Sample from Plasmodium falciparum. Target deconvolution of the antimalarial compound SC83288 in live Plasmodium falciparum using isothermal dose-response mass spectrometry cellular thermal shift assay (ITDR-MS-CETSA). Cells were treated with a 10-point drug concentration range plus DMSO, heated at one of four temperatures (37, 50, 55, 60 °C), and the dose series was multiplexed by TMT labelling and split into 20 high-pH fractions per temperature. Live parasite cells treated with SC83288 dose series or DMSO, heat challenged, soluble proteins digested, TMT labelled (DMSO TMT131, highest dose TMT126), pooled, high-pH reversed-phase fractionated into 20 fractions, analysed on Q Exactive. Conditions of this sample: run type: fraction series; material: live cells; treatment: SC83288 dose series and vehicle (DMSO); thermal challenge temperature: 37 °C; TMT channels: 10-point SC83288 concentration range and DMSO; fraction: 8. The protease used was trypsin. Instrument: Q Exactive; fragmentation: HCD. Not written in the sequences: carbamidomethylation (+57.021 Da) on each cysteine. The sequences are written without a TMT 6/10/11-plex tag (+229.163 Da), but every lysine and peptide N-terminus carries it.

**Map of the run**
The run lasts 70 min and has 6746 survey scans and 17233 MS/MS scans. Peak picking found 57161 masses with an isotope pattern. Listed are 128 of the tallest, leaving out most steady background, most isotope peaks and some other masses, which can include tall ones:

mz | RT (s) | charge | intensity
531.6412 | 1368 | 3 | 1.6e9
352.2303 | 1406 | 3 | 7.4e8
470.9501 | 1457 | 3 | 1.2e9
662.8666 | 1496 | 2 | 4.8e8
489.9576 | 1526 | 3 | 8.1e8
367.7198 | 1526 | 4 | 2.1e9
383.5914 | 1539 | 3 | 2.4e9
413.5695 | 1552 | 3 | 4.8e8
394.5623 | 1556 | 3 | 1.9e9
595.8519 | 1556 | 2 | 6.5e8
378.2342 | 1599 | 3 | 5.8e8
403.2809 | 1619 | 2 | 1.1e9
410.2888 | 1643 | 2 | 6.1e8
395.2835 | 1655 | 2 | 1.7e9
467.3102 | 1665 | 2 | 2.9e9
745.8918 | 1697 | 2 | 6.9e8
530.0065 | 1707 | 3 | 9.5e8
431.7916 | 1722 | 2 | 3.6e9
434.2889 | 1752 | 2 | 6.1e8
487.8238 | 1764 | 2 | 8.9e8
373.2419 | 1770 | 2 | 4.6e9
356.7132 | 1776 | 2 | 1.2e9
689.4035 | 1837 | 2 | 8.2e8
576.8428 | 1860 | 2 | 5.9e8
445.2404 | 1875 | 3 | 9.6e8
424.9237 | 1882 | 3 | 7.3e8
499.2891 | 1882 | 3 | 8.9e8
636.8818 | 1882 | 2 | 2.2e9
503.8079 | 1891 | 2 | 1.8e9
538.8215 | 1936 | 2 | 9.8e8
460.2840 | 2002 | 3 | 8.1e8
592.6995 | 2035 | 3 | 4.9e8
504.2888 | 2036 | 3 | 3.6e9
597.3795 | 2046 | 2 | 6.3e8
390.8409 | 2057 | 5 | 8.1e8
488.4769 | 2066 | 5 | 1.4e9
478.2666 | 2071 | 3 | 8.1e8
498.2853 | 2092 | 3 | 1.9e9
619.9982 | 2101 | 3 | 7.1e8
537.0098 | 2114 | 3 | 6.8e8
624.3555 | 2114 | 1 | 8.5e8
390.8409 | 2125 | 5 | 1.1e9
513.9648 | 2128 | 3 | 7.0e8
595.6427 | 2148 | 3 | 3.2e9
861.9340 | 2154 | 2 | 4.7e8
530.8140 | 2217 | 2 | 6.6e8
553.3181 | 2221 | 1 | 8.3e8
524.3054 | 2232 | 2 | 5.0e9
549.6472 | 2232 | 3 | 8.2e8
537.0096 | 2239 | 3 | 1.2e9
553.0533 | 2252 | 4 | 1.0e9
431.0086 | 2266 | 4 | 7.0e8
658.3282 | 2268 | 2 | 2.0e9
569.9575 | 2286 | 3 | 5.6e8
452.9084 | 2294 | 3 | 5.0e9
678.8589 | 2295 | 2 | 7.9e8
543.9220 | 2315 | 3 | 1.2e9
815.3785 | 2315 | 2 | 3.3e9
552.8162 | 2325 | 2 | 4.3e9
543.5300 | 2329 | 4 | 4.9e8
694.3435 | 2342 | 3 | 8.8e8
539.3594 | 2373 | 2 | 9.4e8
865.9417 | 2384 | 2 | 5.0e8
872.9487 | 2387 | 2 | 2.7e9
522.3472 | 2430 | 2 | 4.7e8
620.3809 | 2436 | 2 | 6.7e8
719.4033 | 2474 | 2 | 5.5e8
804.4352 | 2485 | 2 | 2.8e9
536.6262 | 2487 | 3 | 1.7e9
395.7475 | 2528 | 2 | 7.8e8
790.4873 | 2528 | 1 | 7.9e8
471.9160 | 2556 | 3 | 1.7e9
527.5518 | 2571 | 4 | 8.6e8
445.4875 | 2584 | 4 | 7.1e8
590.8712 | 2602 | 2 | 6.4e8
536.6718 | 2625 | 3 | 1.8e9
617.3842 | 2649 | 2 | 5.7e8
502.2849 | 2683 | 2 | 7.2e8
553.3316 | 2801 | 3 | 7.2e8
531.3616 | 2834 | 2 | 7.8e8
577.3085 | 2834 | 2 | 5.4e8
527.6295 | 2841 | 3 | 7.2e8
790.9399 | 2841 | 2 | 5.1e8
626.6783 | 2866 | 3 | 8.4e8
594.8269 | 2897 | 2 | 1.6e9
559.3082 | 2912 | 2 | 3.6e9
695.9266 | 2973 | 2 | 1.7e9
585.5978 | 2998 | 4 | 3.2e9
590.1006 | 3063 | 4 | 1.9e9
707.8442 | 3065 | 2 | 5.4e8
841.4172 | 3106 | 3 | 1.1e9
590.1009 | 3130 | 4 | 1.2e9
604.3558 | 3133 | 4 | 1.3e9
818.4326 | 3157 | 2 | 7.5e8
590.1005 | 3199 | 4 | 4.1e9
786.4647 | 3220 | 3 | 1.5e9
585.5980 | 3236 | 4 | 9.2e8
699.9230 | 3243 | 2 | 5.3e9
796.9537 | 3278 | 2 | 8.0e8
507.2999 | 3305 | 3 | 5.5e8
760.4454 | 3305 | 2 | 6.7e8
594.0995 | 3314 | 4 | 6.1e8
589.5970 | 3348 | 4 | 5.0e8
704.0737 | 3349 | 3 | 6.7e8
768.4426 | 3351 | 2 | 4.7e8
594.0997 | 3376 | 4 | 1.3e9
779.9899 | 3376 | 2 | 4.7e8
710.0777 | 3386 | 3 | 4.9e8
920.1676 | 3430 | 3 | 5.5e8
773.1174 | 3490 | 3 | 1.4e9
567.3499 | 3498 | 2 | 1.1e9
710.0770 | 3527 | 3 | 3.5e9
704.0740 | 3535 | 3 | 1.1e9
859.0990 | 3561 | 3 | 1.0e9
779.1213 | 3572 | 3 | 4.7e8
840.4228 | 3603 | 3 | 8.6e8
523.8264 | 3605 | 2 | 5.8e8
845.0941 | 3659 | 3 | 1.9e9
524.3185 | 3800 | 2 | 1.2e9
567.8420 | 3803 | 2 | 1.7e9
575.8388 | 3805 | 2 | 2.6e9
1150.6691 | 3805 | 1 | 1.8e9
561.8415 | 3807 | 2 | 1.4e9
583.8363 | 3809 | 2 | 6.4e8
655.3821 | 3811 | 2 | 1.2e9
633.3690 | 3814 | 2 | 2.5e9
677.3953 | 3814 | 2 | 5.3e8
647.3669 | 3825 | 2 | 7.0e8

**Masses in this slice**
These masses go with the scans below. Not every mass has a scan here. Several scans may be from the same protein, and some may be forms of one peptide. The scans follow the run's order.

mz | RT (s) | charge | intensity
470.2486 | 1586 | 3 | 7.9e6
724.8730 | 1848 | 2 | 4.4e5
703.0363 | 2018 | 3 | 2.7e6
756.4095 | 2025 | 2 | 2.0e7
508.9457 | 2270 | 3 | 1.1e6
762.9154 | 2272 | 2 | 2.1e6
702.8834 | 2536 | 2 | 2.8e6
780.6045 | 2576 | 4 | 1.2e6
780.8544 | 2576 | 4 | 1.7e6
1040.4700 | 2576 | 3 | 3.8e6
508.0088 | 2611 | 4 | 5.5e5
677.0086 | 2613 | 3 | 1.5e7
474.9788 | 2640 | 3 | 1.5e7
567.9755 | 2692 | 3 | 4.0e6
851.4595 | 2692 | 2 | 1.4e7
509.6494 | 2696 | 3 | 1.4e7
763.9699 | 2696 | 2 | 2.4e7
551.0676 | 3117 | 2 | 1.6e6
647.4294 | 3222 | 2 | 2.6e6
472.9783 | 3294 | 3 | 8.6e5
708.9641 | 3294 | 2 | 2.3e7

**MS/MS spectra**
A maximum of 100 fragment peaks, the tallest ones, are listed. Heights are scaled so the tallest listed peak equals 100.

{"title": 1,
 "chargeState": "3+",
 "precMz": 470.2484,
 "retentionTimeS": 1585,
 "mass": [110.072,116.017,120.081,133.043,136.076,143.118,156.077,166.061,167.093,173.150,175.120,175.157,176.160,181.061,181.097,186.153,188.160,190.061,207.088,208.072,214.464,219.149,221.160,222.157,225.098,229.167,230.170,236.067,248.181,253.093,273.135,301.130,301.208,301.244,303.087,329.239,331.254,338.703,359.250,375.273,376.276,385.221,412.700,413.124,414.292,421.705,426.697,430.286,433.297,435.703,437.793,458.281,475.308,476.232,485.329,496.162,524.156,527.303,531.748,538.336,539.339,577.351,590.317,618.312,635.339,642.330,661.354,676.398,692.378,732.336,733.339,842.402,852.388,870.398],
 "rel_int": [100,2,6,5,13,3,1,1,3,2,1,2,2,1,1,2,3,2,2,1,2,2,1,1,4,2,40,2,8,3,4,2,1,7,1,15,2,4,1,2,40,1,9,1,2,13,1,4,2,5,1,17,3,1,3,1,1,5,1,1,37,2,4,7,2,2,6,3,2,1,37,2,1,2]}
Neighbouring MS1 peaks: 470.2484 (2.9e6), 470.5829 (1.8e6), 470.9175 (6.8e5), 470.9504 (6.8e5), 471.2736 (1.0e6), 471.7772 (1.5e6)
Candidate: VECN[Deamidated]HYK (near certain)
Source protein: Proteasome subunit alpha type (PF3D7_0727400, Q8IBI3)
Explained peaks:
- 376.28: y1
- 539.34: y2
- 676.40: y3
- 338.70: y3++
- 476.23: y5++
- 329.24: b1
- 458.28: b2
- 618.31: b3
- 733.34: b4
- 870.40: b5
- 435.70: b5++
- 359.25: y1-NH3
- 531.75: y6-H2O++
- 852.39: b5-H2O
- 426.70: b5-H2O++
- 301.24: a1
- 430.29: a2
- 590.32: a3
- 842.40: a5
- 225.10: internal-N[Deamidated]H-CO
- 253.09: internal-N[Deamidated]H
- 273.14: internal-HY-CO
- 301.13: internal-HY
- 413.12: internal-CN[Deamidated]H
- 110.07: imm H
- 133.04: imm C(cam)
- 136.08: imm Y
- 230.17: whole tag

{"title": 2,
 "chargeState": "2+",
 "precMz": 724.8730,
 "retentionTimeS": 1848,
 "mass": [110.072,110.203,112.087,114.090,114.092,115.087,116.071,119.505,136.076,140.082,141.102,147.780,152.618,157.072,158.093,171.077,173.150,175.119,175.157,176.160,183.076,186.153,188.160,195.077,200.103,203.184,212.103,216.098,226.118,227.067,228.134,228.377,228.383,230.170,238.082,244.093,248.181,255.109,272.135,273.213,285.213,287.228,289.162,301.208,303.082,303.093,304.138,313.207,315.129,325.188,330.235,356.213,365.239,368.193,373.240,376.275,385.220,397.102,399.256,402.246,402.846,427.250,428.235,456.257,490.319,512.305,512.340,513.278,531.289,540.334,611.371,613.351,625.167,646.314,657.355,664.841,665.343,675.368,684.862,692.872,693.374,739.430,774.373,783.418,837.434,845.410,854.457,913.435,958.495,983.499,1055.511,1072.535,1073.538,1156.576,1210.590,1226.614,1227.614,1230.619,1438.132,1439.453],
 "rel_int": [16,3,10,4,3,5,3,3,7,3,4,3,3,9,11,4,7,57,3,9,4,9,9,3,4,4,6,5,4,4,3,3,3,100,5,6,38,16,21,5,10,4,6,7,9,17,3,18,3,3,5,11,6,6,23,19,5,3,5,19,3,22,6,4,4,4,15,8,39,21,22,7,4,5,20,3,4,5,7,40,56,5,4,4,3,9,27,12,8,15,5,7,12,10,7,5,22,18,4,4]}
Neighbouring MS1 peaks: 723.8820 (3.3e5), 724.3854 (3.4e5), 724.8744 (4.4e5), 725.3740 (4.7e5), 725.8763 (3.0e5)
Candidate: M[Oxidation]NIAQDEINR (near certain)
Source protein: Rhoptry neck protein 3 (PF3D7_1252100, Q8I4R5)
Explained peaks:
- 175.12: y1
- 289.16: y2
- 402.25: y3
- 531.29: y4
- 646.31: y5
- 774.37: y6
- 845.41: y7
- 958.50: y8
- 1072.54: y9
- 675.37: b4
- 158.09: y1-NH3
- 272.14: y2-NH3
- 385.22: y3-NH3
- 513.28: y4-H2O
- 1055.51: y9-NH3
- 427.25: b2-CH4SO
- 540.33: b3-CH4SO
- 611.37: b4-CH4SO
- 657.36: b4-H2O
- 739.43: b5-CH4SO
- 854.46: b6-CH4SO
- 983.50: b7-CH4SO
- 692.87: prec-CH4SO++
- 315.13: internal-AQD
- 112.09: imm R-NH3
- 230.17: whole tag
- 693.37: prec-CH4SO++ 13C

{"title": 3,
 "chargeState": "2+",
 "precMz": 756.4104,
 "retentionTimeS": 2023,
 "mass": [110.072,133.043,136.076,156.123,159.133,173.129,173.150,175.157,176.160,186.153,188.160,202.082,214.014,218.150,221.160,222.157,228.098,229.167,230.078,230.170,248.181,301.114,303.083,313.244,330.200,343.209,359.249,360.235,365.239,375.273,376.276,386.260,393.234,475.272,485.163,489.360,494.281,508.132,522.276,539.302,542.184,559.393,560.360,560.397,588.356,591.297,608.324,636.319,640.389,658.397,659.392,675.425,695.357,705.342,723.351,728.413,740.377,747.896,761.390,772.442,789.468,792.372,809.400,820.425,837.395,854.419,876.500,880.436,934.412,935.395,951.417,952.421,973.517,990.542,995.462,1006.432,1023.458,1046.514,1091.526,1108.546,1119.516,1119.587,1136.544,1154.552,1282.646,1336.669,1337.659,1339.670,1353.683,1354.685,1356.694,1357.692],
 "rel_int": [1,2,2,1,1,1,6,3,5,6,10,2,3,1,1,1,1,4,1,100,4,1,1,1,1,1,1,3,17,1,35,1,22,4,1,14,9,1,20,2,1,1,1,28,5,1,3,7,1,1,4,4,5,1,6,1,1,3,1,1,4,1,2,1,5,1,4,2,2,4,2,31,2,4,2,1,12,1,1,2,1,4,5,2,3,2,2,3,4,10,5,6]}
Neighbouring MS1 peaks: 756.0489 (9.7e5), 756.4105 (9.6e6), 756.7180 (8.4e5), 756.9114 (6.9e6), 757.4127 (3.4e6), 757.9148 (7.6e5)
Candidate: YENSNDALK (near certain)
Source protein: Rhoptry neck protein 3 (PF3D7_1252100, Q8I4R5)
Explained peaks:
- 376.28: y1
- 489.36: y2
- 560.40: y3
- 675.43: y4
- 789.47: y5
- 876.50: y6
- 990.54: y7
- 1119.59: y8
- 393.23: b1
- 522.28: b2
- 636.32: b3
- 723.35: b4
- 837.40: b5
- 952.42: b6
- 1023.46: b7
- 1136.54: b8
- 359.25: y1-NH3
- 658.40: y4-NH3
- 772.44: y5-NH3
- 973.52: y7-NH3
- 705.34: b4-H2O
- 934.41: b6-H2O
- 935.40: b6-NH3
- 1006.43: b7-NH3
- 1119.52: b8-NH3
- 365.24: a1
- 494.28: a2
- 608.32: a3
- 695.36: a4
- 809.40: a5
- 995.46: a7
- 1108.55: a8
- 747.90: prec-NH3++
- 202.08: internal-NS
- 230.08: internal-ND
- 301.11: internal-NDA
- 136.08: imm Y
- 230.17: whole tag

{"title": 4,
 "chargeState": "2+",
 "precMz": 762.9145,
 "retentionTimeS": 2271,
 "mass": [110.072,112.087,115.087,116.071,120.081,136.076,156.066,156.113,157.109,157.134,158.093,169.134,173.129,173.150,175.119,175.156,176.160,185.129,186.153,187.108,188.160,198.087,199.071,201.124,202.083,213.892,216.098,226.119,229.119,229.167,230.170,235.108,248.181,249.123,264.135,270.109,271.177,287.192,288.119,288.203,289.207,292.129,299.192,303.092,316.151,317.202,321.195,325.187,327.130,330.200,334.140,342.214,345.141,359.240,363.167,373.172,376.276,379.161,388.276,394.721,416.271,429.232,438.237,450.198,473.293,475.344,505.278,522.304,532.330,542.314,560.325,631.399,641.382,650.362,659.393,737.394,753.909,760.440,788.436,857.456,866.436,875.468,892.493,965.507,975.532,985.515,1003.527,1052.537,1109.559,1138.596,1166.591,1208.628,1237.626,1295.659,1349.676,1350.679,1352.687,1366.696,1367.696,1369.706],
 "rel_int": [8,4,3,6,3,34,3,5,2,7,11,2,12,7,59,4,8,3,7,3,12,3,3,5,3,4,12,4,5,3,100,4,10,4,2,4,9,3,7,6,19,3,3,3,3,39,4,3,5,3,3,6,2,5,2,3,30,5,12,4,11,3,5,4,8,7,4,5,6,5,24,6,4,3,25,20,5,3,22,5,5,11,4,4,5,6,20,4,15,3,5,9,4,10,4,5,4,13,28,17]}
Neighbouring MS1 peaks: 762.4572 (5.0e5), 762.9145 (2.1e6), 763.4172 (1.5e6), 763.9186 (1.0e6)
Candidate: SVGSVESQYAIR (near certain)
Source protein: Falcipain-3 (FP3, Q8IIL0)
Explained peaks:
- 175.12: y1
- 288.20: y2
- 359.24: y3
- 522.30: y4
- 650.36: y5
- 737.39: y6
- 866.44: y7
- 965.51: y8
- 1052.54: y9
- 1109.56: y10
- 1208.63: y11
- 317.20: b1
- 416.27: b2
- 473.29: b3
- 560.33: b4
- 659.39: b5
- 788.44: b6
- 875.47: b7
- 1003.53: b8
- 1166.59: b9
- 1237.63: b10
- 157.11: y1-H2O
- 158.09: y1-NH3
- 271.18: y2-NH3
- 342.21: y3-NH3
- 505.28: y4-NH3
- 542.31: b4-H2O
- 641.38: b5-H2O
- 857.46: b7-H2O
- 985.52: b8-H2O
- 289.21: a1
- 388.28: a2
- 532.33: a4
- 631.40: a5
- 760.44: a6
- 975.53: a8
- 1138.60: a9
- 753.91: prec-H2O++
- 157.13: internal-AI-CO
- 185.13: internal-AI
- 187.11: internal-SV
- 198.09: internal-SQ-H2O
- 201.12: internal-VE-CO
- 216.10: internal-SQ
- 229.12: internal-VE
- 235.11: internal-YA
- 264.14: internal-QY-CO
- 292.13: internal-QY
- 316.15: internal-SVE
- 327.13: internal-ESQ-H2O
- 345.14: internal-ESQ
- 363.17: internal-QYA
- 373.17: internal-GSVE
- 379.16: internal-SQY
- 450.20: internal-SQYA
- 112.09: imm R-NH3
- 136.08: imm Y
- 230.17: whole tag

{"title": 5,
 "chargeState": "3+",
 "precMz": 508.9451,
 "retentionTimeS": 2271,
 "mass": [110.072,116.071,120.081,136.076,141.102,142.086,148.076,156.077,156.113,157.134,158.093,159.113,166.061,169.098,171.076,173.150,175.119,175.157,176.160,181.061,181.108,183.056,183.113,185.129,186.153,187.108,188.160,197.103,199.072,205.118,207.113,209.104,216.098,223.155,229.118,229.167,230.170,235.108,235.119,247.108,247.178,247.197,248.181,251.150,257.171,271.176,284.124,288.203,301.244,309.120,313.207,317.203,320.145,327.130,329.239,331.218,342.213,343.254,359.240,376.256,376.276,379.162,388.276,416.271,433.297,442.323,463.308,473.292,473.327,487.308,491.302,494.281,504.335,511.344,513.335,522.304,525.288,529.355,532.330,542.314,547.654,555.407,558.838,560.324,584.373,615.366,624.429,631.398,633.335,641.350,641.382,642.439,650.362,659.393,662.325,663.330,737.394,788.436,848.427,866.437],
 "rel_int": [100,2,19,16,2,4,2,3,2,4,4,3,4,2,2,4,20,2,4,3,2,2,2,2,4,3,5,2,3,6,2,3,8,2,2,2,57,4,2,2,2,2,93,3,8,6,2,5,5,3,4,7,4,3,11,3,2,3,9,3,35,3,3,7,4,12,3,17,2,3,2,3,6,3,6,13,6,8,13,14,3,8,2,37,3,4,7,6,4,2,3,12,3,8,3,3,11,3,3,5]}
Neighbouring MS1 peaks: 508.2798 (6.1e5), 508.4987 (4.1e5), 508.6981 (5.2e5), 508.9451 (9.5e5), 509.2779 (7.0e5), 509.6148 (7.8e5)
Same neutral mass as scan 4, at another charge and at about the same time. Shared peaks include scan 4's b6, y1, y2, y3, y4, y5, y6 and y7.
Candidate: SVGSVESQYAIR (near certain)
Source protein: Falcipain-3 (FP3, Q8IIL0)
Explained peaks:
- 175.12: y1
- 288.20: y2
- 359.24: y3
- 522.30: y4
- 650.36: y5
- 737.39: y6
- 866.44: y7
- 317.20: b1
- 416.27: b2
- 473.29: b3
- 560.32: b4
- 659.39: b5
- 788.44: b6
- 158.09: y1-NH3
- 271.18: y2-NH3
- 342.21: y3-NH3
- 633.34: y5-NH3
- 848.43: y7-H2O
- 542.31: b4-H2O
- 641.38: b5-H2O
- 388.28: a2
- 532.33: a4
- 631.40: a5
- 379.16: internal-SQY
- 136.08: imm Y
- 230.17: whole tag

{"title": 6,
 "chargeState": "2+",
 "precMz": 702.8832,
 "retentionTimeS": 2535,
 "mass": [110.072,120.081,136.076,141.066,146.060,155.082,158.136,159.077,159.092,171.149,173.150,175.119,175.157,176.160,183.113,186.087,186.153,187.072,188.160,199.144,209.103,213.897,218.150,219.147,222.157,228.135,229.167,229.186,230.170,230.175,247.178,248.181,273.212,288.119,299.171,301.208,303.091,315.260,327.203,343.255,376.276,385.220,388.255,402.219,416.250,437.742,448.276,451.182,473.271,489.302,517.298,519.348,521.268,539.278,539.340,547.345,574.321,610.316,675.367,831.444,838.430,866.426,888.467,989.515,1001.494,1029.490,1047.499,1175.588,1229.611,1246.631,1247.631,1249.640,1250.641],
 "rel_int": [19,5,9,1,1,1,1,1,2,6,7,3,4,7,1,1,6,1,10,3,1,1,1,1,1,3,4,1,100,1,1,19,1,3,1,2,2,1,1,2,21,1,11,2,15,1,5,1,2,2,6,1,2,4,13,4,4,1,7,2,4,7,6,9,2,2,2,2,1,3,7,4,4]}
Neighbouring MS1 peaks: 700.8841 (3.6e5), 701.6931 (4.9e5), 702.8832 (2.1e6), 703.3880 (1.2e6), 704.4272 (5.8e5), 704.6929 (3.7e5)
Candidate: WTGEYYK (toss-up)
Source protein: Lysine decarboxylase-like protein, putative (PF3D7_0413700, Q8I1V0), if the peptide is right
Explained peaks:
- 376.28: y1
- 539.34: y2
- 831.44: y4
- 888.47: y5
- 989.52: y6
- 416.25: b1
- 517.30: b2
- 574.32: b3
- 866.43: b5
- 1029.49: b6
- 388.26: a1
- 489.30: a2
- 838.43: a5
- 1001.49: a6
- 288.12: internal-TGE
- 451.18: internal-TGEY
- 136.08: imm Y
- 159.09: imm W
- 230.17: whole tag

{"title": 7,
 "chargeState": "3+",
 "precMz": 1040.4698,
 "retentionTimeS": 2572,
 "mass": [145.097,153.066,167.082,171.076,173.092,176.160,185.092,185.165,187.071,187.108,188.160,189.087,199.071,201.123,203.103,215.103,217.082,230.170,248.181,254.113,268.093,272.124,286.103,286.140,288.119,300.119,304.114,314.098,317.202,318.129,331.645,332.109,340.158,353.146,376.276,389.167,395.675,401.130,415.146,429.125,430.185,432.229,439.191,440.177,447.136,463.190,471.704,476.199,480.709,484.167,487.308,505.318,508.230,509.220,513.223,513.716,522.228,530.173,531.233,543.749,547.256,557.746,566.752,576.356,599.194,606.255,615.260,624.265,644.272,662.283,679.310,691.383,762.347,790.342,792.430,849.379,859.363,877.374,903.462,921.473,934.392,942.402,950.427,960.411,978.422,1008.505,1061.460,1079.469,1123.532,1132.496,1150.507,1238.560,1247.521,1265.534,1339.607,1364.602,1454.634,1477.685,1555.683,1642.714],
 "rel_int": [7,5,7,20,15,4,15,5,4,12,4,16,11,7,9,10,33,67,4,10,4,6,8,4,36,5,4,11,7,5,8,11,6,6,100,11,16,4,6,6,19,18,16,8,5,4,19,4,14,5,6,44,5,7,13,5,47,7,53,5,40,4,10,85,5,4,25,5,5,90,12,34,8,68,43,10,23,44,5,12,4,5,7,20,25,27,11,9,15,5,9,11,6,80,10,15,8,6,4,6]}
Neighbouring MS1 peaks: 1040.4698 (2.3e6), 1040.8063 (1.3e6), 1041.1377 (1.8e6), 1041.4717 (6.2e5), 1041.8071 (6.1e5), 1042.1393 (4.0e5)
Candidate: SDDDQSTTADVLSTDTDDSETDAEK (near certain)
Source protein: Rhoptry neck protein 3 (PF3D7_1252100, Q8I4R5)
Explained peaks:
- 376.28: y1
- 505.32: y2
- 576.36: y3
- 691.38: y4
- 792.43: y5
- 921.47: y6
- 1008.51: y7
- 1123.53: y8
- 1238.56: y9
- 1339.61: y10
- 1454.63: y11
- 1555.68: y12
- 1642.71: y13
- 317.20: b1
- 432.23: b2
- 547.26: b3
- 662.28: b4
- 790.34: b5
- 877.37: b6
- 978.42: b7
- 1079.47: b8
- 1150.51: b9
- 1265.53: b10
- 1364.60: b11
- 1477.69: b12
- 487.31: y2-H2O
- 903.46: y6-H2O
- 644.27: b4-H2O
- 859.36: b6-H2O
- 960.41: b7-H2O
- 1061.46: b8-H2O
- 1132.50: b9-H2O
- 1247.52: b10-H2O
- 762.35: a5
- 849.38: a6
- 950.43: a7
- 145.10: internal-TA-CO
- 171.08: internal-ST-H2O
- 173.09: internal-TA
- 185.09: internal-TT-H2O
- 187.07: internal-AD
- 187.11: internal-DV-CO
- 189.09: internal-ST
- 199.07: internal-TD-H2O
- 201.12: internal-LS
- 203.10: internal-TT
- 215.10: internal-DV
- 217.08: internal-TD
- 286.10: internal-STD-H2O
- 286.14: internal-ADV
- 288.12: internal-TAD
- 300.12: internal-TDT-H2O
- 304.11: internal-STD
- 314.10: internal-DTD-H2O
- 318.13: internal-TDT
- 332.11: internal-DTD
- 389.17: internal-TTAD
- 447.14: internal-DTDD
- 230.17: whole tag

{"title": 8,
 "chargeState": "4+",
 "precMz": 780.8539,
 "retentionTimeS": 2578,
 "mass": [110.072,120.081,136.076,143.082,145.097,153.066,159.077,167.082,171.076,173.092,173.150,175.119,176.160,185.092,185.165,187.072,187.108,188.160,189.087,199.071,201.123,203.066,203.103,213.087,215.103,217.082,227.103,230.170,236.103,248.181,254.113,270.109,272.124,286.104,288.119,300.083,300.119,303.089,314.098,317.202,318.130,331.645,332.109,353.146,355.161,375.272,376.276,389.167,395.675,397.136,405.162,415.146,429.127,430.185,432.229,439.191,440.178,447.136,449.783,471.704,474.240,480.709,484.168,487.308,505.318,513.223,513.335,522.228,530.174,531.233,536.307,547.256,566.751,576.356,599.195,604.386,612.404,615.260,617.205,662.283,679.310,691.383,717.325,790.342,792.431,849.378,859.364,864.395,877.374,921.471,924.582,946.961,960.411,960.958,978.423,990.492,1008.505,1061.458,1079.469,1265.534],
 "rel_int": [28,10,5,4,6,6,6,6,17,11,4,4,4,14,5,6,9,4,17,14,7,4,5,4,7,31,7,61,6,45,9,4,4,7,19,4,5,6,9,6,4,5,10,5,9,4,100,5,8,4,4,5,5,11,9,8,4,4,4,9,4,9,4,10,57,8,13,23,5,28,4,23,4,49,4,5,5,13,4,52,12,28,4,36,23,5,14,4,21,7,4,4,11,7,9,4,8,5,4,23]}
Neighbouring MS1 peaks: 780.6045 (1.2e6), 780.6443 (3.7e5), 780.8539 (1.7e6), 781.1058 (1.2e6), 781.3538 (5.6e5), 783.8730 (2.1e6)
Candidate: SDDDQSTTADVLSTDTDDSETDAEK via the M+1 peak (near certain)
Source protein: Rhoptry neck protein 3 (PF3D7_1252100, Q8I4R5)
Explained peaks:
- 376.28: y1
- 505.32: y2
- 576.36: y3
- 691.38: y4
- 792.43: y5
- 921.47: y6
- 1008.51: y7
- 317.20: b1
- 432.23: b2
- 547.26: b3
- 662.28: b4
- 790.34: b5
- 877.37: b6
- 978.42: b7
- 1079.47: b8
- 1265.53: b10
- 487.31: y2-H2O
- 990.49: y7-H2O
- 859.36: b6-H2O
- 960.41: b7-H2O
- 1061.46: b8-H2O
- 849.38: a6
- 145.10: internal-TA-CO
- 159.08: internal-AD-CO
- 171.08: internal-ST-H2O
- 173.09: internal-TA
- 185.09: internal-TT-H2O
- 187.07: internal-AD
- 187.11: internal-DV-CO
- 189.09: internal-ST
- 199.07: internal-TD-H2O
- 201.12: internal-LS
- 203.07: internal-DS
- 203.10: internal-TT
- 215.10: internal-DV
- 217.08: internal-TD
- 270.11: internal-TAD-H2O
- 288.12: internal-TAD
- 300.12: internal-TDT-H2O
- 314.10: internal-DTD-H2O
- 318.13: internal-TDT
- 332.11: internal-DTD
- 389.17: internal-TTAD
- 405.16: internal-STDT
- 447.14: internal-DTDD
- 230.17: whole tag

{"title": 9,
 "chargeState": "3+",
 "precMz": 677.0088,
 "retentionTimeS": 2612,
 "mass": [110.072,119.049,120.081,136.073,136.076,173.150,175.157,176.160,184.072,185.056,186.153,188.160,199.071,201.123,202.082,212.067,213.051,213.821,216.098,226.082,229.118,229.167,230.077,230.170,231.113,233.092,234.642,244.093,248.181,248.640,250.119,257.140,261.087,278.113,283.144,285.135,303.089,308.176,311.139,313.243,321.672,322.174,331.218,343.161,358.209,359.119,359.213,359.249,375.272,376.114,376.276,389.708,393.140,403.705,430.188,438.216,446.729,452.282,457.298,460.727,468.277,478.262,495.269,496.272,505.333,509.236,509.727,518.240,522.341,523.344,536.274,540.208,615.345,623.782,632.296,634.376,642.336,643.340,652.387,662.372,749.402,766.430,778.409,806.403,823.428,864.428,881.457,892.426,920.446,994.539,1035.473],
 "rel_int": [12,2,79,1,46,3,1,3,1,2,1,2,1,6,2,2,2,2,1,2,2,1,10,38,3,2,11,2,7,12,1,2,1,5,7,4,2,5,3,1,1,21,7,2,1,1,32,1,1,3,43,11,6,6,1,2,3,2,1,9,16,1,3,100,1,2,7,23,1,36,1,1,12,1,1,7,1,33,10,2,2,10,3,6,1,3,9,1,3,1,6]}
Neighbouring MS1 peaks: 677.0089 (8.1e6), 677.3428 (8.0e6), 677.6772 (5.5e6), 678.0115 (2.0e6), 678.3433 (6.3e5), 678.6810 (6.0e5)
Candidate: EHFYNDLDNEFK (near certain)
Source protein: Rhoptry neck protein 3 (PF3D7_1252100, Q8I4R5)
Explained peaks:
- 376.28: y1
- 523.34: y2
- 652.39: y3
- 766.43: y4
- 881.46: y5
- 994.54: y6
- 359.21: b1
- 496.27: b2
- 248.64: b2++
- 643.34: b3
- 322.17: b3++
- 806.40: b4
- 403.71: b4++
- 920.45: b5
- 460.73: b5++
- 1035.47: b6
- 518.24: b6++
- 632.30: b8++
- 359.25: y1-NH3
- 505.33: y2-H2O
- 634.38: y3-H2O
- 749.40: y4-NH3
- 864.43: y5-NH3
- 478.26: b2-H2O
- 509.24: b6-H2O++
- 509.73: b6-NH3++
- 623.78: b8-NH3++
- 331.22: a1
- 468.28: a2
- 615.35: a3
- 778.41: a4
- 201.12: internal-DL-CO
- 202.08: internal-ND-CO
- 216.10: internal-NE-CO
- 226.08: internal-NE-H2O
- 229.12: internal-DL
- 230.08: internal-ND
- 244.09: internal-NE
- 250.12: internal-YN-CO
- 257.14: internal-HF-CO
- 278.11: internal-YN
- 283.14: internal-FY-CO
- 285.14: internal-HF
- 311.14: internal-FY
- 343.16: internal-NDL
- 359.12: internal-DNE
- 393.14: internal-YND
- 540.21: internal-FYND
- 110.07: imm H
- 120.08: imm F
- 136.08: imm Y
- 230.17: whole tag

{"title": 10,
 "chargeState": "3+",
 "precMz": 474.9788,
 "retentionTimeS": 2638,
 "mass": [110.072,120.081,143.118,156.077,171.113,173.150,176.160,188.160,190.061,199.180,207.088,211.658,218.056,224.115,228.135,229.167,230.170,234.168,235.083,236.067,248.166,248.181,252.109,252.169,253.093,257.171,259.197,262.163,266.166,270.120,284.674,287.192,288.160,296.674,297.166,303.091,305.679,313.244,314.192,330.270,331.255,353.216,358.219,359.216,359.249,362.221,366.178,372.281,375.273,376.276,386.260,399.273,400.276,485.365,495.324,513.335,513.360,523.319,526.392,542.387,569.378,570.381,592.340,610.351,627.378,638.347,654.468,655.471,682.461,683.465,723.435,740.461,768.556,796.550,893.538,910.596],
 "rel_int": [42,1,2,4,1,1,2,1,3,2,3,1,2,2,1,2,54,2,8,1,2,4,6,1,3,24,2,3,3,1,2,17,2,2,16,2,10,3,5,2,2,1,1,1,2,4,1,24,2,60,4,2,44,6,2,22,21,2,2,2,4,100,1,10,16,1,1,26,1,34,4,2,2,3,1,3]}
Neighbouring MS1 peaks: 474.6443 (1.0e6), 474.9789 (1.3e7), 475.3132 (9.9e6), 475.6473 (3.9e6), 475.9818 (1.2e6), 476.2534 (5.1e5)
Candidate: GIIGLINHK (near certain)
Source protein: Rhoptry neck protein 3 (PF3D7_1252100, Q8I4R5)
Explained peaks:
- 376.28: y1
- 513.34: y2
- 257.17: y2++
- 627.38: y3
- 314.19: y3++
- 740.46: y4
- 287.19: b1
- 400.28: b2
- 513.36: b3
- 570.38: b4
- 683.47: b5
- 796.55: b6
- 910.60: b7
- 359.25: y1-NH3
- 495.32: y2-H2O
- 610.35: y3-NH3
- 305.68: y3-NH3++
- 723.44: y4-NH3
- 362.22: y4-NH3++
- 893.54: y6-NH3
- 259.20: a1
- 372.28: a2
- 485.37: a3
- 542.39: a4
- 655.47: a5
- 768.56: a6
- 143.12: internal-IG-CO
- 171.11: internal-IG
- 224.12: internal-NH-CO
- 228.14: internal-IN
- 252.11: internal-NH
- 110.07: imm H
- 230.17: whole tag

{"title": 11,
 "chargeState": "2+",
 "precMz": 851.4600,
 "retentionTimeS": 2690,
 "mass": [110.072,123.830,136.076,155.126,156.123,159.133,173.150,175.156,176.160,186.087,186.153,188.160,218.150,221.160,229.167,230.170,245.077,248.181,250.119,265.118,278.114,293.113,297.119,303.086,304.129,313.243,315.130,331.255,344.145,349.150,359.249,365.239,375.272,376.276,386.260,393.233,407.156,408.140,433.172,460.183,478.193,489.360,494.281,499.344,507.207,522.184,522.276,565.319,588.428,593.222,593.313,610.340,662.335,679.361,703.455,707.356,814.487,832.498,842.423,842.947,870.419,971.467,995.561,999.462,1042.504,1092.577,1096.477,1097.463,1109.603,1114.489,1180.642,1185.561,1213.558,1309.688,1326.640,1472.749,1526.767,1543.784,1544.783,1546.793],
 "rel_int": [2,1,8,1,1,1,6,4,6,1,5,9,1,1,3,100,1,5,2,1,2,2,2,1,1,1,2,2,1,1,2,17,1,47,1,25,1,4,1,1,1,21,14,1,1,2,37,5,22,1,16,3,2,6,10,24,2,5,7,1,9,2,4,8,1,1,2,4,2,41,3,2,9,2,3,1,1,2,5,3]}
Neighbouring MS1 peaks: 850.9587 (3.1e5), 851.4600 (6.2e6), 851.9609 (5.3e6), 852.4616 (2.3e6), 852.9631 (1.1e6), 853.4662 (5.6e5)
Candidate: YEANYEDVIK (near certain)
Source protein: Falcipain-3 (FP3, Q8IIL0)
Explained peaks:
- 376.28: y1
- 489.36: y2
- 588.43: y3
- 703.46: y4
- 832.50: y5
- 995.56: y6
- 1109.60: y7
- 1180.64: y8
- 1309.69: y9
- 393.23: b1
- 522.28: b2
- 593.31: b3
- 707.36: b4
- 870.42: b5
- 999.46: b6
- 1114.49: b7
- 1213.56: b8
- 1326.64: b9
- 359.25: y1-NH3
- 814.49: y5-H2O
- 1092.58: y7-NH3
- 1096.48: b7-H2O
- 1097.46: b7-NH3
- 365.24: a1
- 494.28: a2
- 565.32: a3
- 679.36: a4
- 842.42: a5
- 971.47: a6
- 1185.56: a8
- 842.95: prec-NH3++
- 186.09: internal-AN
- 245.08: internal-ED
- 250.12: internal-NY-CO
- 265.12: internal-YE-CO
- 278.11: internal-NY
- 293.11: internal-YE
- 297.12: internal-EAN-H2O
- 315.13: internal-EAN
- 344.15: internal-EDV
- 349.15: internal-ANY
- 407.16: internal-NYE
- 408.14: internal-YED
- 478.19: internal-EANY
- 507.21: internal-YEDV
- 522.18: internal-NYED
- 136.08: imm Y
- 230.17: whole tag

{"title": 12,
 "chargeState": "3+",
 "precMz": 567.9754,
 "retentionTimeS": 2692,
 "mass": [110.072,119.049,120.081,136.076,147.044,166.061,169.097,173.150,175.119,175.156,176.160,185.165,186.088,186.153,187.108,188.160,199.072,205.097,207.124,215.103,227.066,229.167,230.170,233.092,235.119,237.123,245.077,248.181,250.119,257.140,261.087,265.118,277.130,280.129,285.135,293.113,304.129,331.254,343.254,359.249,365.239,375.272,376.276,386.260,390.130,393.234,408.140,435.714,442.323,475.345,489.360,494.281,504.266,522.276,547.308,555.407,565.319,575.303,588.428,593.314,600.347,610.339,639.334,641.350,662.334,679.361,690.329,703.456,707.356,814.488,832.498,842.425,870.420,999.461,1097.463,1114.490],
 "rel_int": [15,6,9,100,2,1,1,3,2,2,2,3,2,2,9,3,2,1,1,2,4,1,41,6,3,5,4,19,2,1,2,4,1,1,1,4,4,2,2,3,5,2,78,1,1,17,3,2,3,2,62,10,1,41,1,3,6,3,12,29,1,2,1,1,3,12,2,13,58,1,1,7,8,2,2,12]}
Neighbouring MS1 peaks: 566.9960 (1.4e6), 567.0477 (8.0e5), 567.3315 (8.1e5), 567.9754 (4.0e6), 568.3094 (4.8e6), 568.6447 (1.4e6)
Same neutral mass as scan 11, in a different charge state and at about the same time. The peaks in common include that scan's b5, b6, b7, y1, y2, y3, y4 and y5.
Candidate: YEANYEDVIK (near certain)
Source protein: Falcipain-3 (FP3, Q8IIL0)
Explained peaks:
- 376.28: y1
- 489.36: y2
- 588.43: y3
- 703.46: y4
- 832.50: y5
- 393.23: b1
- 522.28: b2
- 593.31: b3
- 707.36: b4
- 870.42: b5
- 999.46: b6
- 1114.49: b7
- 359.25: y1-NH3
- 814.49: y5-H2O
- 504.27: b2-H2O
- 575.30: b3-H2O
- 690.33: b4-NH3
- 1097.46: b7-NH3
- 365.24: a1
- 494.28: a2
- 565.32: a3
- 679.36: a4
- 842.43: a5
- 186.09: internal-AN
- 187.11: internal-DV-CO
- 215.10: internal-DV
- 227.07: internal-ED-H2O
- 245.08: internal-ED
- 265.12: internal-YE-CO
- 293.11: internal-YE
- 390.13: internal-YED-H2O
- 408.14: internal-YED
- 136.08: imm Y
- 230.17: whole tag

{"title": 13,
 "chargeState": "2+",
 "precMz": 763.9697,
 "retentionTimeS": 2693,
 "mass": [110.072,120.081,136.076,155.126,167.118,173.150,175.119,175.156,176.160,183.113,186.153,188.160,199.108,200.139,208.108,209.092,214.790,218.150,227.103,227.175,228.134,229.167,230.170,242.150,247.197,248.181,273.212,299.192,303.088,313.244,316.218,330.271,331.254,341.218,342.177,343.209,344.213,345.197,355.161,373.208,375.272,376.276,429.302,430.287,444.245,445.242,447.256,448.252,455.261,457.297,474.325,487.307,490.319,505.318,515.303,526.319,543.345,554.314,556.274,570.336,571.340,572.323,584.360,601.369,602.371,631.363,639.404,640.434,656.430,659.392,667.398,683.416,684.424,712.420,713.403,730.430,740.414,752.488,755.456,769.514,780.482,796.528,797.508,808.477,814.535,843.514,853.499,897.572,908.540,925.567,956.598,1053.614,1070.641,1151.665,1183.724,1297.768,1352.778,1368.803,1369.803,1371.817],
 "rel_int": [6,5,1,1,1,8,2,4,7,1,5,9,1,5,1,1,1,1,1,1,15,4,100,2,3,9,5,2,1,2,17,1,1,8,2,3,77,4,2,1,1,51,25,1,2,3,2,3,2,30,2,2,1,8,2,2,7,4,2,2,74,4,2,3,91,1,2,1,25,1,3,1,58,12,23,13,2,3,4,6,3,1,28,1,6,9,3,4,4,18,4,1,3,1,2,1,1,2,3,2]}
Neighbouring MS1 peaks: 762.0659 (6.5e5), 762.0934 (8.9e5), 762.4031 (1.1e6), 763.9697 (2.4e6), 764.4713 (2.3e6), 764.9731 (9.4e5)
Candidate: NINLIQPEK (near certain)
Source protein: Rhoptry neck protein 3 (PF3D7_1252100, Q8I4R5)
Explained peaks:
- 376.28: y1
- 505.32: y2
- 602.37: y3
- 730.43: y4
- 843.51: y5
- 956.60: y6
- 1070.64: y7
- 1183.72: y8
- 344.21: b1
- 457.30: b2
- 571.34: b3
- 684.42: b4
- 797.51: b5
- 925.57: b6
- 1151.67: b8
- 487.31: y2-H2O
- 584.36: y3-H2O
- 712.42: y4-H2O
- 713.40: y4-NH3
- 1053.61: y7-NH3
- 554.31: b3-NH3
- 667.40: b4-NH3
- 780.48: b5-NH3
- 908.54: b6-NH3
- 316.22: a1
- 429.30: a2
- 543.35: a3
- 656.43: a4
- 769.51: a5
- 897.57: a6
- 755.46: prec-NH3++
- 199.11: internal-PE-CO
- 200.14: internal-IN-CO
- 209.09: internal-PE-H2O
- 227.10: internal-PE
- 227.18: internal-LI
- 228.13: internal-IN
- 242.15: internal-IQ
- 341.22: internal-INL
- 355.16: internal-QPE
- 230.17: whole tag

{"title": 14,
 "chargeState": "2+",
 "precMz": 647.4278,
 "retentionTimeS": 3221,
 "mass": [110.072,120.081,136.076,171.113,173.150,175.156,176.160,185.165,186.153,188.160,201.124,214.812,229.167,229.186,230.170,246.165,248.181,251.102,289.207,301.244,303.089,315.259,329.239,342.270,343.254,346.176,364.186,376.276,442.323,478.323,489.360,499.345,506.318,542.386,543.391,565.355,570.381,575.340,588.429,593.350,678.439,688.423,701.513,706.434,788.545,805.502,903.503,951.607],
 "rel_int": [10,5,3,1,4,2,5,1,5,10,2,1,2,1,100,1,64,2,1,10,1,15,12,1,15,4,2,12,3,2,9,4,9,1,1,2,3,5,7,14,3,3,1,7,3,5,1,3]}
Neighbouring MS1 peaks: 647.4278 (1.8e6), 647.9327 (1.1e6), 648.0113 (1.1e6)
Candidate: IYSIVLK (very likely)
Source protein: Rhoptry neck protein 3 (PF3D7_1252100, Q8I4R5)
Explained peaks:
- 376.28: y1
- 489.36: y2
- 588.43: y3
- 701.51: y4
- 788.55: y5
- 951.61: y6
- 343.25: b1
- 506.32: b2
- 593.35: b3
- 706.43: b4
- 805.50: b5
- 575.34: b3-H2O
- 688.42: b4-H2O
- 315.26: a1
- 478.32: a2
- 565.36: a3
- 678.44: a4
- 346.18: internal-YSI-H2O
- 364.19: internal-YSI
- 136.08: imm Y
- 230.17: whole tag

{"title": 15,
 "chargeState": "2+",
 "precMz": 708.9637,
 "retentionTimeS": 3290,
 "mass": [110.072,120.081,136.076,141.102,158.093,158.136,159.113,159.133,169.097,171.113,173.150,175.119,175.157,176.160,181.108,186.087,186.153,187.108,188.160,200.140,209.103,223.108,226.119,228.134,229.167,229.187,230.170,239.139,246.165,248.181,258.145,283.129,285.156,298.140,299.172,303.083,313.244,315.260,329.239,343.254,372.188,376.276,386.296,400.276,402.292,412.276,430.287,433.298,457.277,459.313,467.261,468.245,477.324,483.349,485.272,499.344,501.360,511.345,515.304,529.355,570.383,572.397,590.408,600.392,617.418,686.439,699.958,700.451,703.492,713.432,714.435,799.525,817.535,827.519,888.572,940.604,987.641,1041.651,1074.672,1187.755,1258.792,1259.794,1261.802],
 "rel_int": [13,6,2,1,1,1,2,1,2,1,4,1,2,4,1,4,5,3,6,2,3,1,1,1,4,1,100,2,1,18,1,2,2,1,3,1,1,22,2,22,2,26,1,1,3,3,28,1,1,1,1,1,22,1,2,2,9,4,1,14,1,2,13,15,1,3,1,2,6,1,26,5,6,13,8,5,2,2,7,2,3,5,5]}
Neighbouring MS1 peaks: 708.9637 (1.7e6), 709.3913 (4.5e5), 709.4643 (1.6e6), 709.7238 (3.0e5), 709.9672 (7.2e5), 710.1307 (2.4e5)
Candidate: ISVANLLTK (near certain)
Source protein: Rhoptry neck protein 3 (PF3D7_1252100, Q8I4R5)
Explained peaks:
- 376.28: y1
- 477.32: y2
- 590.41: y3
- 703.49: y4
- 817.54: y5
- 888.57: y6
- 987.64: y7
- 1074.67: y8
- 343.25: b1
- 430.29: b2
- 529.36: b3
- 600.39: b4
- 714.44: b5
- 827.52: b6
- 940.60: b7
- 1041.65: b8
- 459.31: y2-H2O
- 572.40: y3-H2O
- 799.53: y5-H2O
- 412.28: b2-H2O
- 511.35: b3-H2O
- 315.26: a1
- 402.29: a2
- 501.36: a3
- 686.44: a5
- 699.96: prec-H2O++
- 700.45: prec-NH3++
- 158.09: internal-AN-CO
- 159.11: internal-SV-CO
- 169.10: internal-SV-H2O
- 171.11: internal-VA
- 186.09: internal-AN
- 187.11: internal-SV
- 200.14: internal-NL-CO
- 228.13: internal-NL
- 258.15: internal-SVA
- 285.16: internal-VAN
- 299.17: internal-ANL
- 372.19: internal-SVAN
- 230.17: whole tag

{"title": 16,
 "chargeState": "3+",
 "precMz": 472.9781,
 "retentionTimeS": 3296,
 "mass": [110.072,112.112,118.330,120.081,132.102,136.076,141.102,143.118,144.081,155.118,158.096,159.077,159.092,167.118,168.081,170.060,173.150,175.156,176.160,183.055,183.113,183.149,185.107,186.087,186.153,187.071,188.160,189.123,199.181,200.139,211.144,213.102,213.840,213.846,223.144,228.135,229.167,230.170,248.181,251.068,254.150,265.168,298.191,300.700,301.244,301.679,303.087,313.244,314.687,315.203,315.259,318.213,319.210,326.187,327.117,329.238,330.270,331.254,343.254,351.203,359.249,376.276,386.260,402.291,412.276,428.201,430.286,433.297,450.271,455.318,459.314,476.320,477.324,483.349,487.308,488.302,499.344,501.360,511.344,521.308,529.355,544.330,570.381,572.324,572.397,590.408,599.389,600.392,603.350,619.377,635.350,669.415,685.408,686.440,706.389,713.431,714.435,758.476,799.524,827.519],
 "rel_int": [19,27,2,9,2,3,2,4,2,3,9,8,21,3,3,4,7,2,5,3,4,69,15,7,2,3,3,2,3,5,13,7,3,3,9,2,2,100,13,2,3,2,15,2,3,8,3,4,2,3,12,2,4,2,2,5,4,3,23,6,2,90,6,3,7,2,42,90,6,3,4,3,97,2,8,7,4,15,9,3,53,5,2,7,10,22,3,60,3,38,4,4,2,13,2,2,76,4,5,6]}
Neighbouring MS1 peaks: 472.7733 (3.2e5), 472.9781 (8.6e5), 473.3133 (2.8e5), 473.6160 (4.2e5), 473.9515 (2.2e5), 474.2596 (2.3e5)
The same neutral mass as scan 15, in a different charge state and at about the same time. Recurring here: that scan's b2, b3, b4, b5, b6, y1, y2 and y3.
Candidate: ISVANLLTK (near certain)
Source protein: Rhoptry neck protein 3 (PF3D7_1252100, Q8I4R5)
Explained peaks:
- 376.28: y1
- 477.32: y2
- 590.41: y3
- 343.25: b1
- 430.29: b2
- 529.36: b3
- 600.39: b4
- 714.44: b5
- 827.52: b6
- 359.25: y1-NH3
- 459.31: y2-H2O
- 572.40: y3-H2O
- 799.52: y5-H2O
- 412.28: b2-H2O
- 511.34: b3-H2O
- 315.26: a1
- 402.29: a2
- 501.36: a3
- 686.44: a5
- 186.09: internal-AN
- 200.14: internal-NL-CO
- 228.14: internal-NL
- 230.17: whole tag

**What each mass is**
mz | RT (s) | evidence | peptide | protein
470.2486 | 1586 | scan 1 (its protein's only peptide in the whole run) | VECN[Deamidated]HYK | Proteasome subunit alpha type (Q8IBI3) (rests on one peptide)
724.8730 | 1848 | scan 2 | M[Oxidation]NIAQDEINR | Rhoptry neck protein 3 (Q8I4R5)
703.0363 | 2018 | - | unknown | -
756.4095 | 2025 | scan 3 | YENSNDALK | Rhoptry neck protein 3 (Q8I4R5)
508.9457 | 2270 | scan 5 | SVGSVESQYAIR | FP3
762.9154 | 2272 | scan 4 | SVGSVESQYAIR | FP3
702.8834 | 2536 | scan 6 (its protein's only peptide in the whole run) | WTGEYYK (uncertain) | Lysine decarboxylase-like protein, putative (Q8I1V0), if the peptide is right (rests on one peptide)
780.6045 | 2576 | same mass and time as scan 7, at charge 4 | SDDDQSTTADVLSTDTDDSETDAEK | Rhoptry neck protein 3 (Q8I4R5)
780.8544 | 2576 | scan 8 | SDDDQSTTADVLSTDTDDSETDAEK via the M+1 peak | Rhoptry neck protein 3 (Q8I4R5)
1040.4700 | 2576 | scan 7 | SDDDQSTTADVLSTDTDDSETDAEK | Rhoptry neck protein 3 (Q8I4R5)
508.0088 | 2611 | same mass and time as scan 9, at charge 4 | EHFYNDLDNEFK | Rhoptry neck protein 3 (Q8I4R5)
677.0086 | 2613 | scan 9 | EHFYNDLDNEFK | Rhoptry neck protein 3 (Q8I4R5)
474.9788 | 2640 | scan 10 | GIIGLINHK | Rhoptry neck protein 3 (Q8I4R5)
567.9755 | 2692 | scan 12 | YEANYEDVIK | FP3
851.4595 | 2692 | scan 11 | YEANYEDVIK | FP3
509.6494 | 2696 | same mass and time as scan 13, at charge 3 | NINLIQPEK | Rhoptry neck protein 3 (Q8I4R5)
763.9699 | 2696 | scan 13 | NINLIQPEK | Rhoptry neck protein 3 (Q8I4R5)
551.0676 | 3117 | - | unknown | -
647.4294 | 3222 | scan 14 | IYSIVLK | Rhoptry neck protein 3 (Q8I4R5)
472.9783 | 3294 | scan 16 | ISVANLLTK | Rhoptry neck protein 3 (Q8I4R5)
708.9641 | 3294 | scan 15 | ISVANLLTK | Rhoptry neck protein 3 (Q8I4R5)

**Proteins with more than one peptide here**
- Scans 2, 3, 7, 8, 9, 10, 13, 14, 15 and 16: 8 peptides of Rhoptry neck protein 3 (PF3D7_1252100, Q8I4R5). These scans cover residues 217-225, 312-318, 441-449, 468-479, 1099-1107, 1142-1150, 1691-1715 and 1735-1744 of its 2215 residues.
- Scans 4, 5, 11 and 12: 2 peptides of Falcipain-3 (FP3, Q8IIL0). These scans cover residues 250-259 and 298-309 of its 492 residues.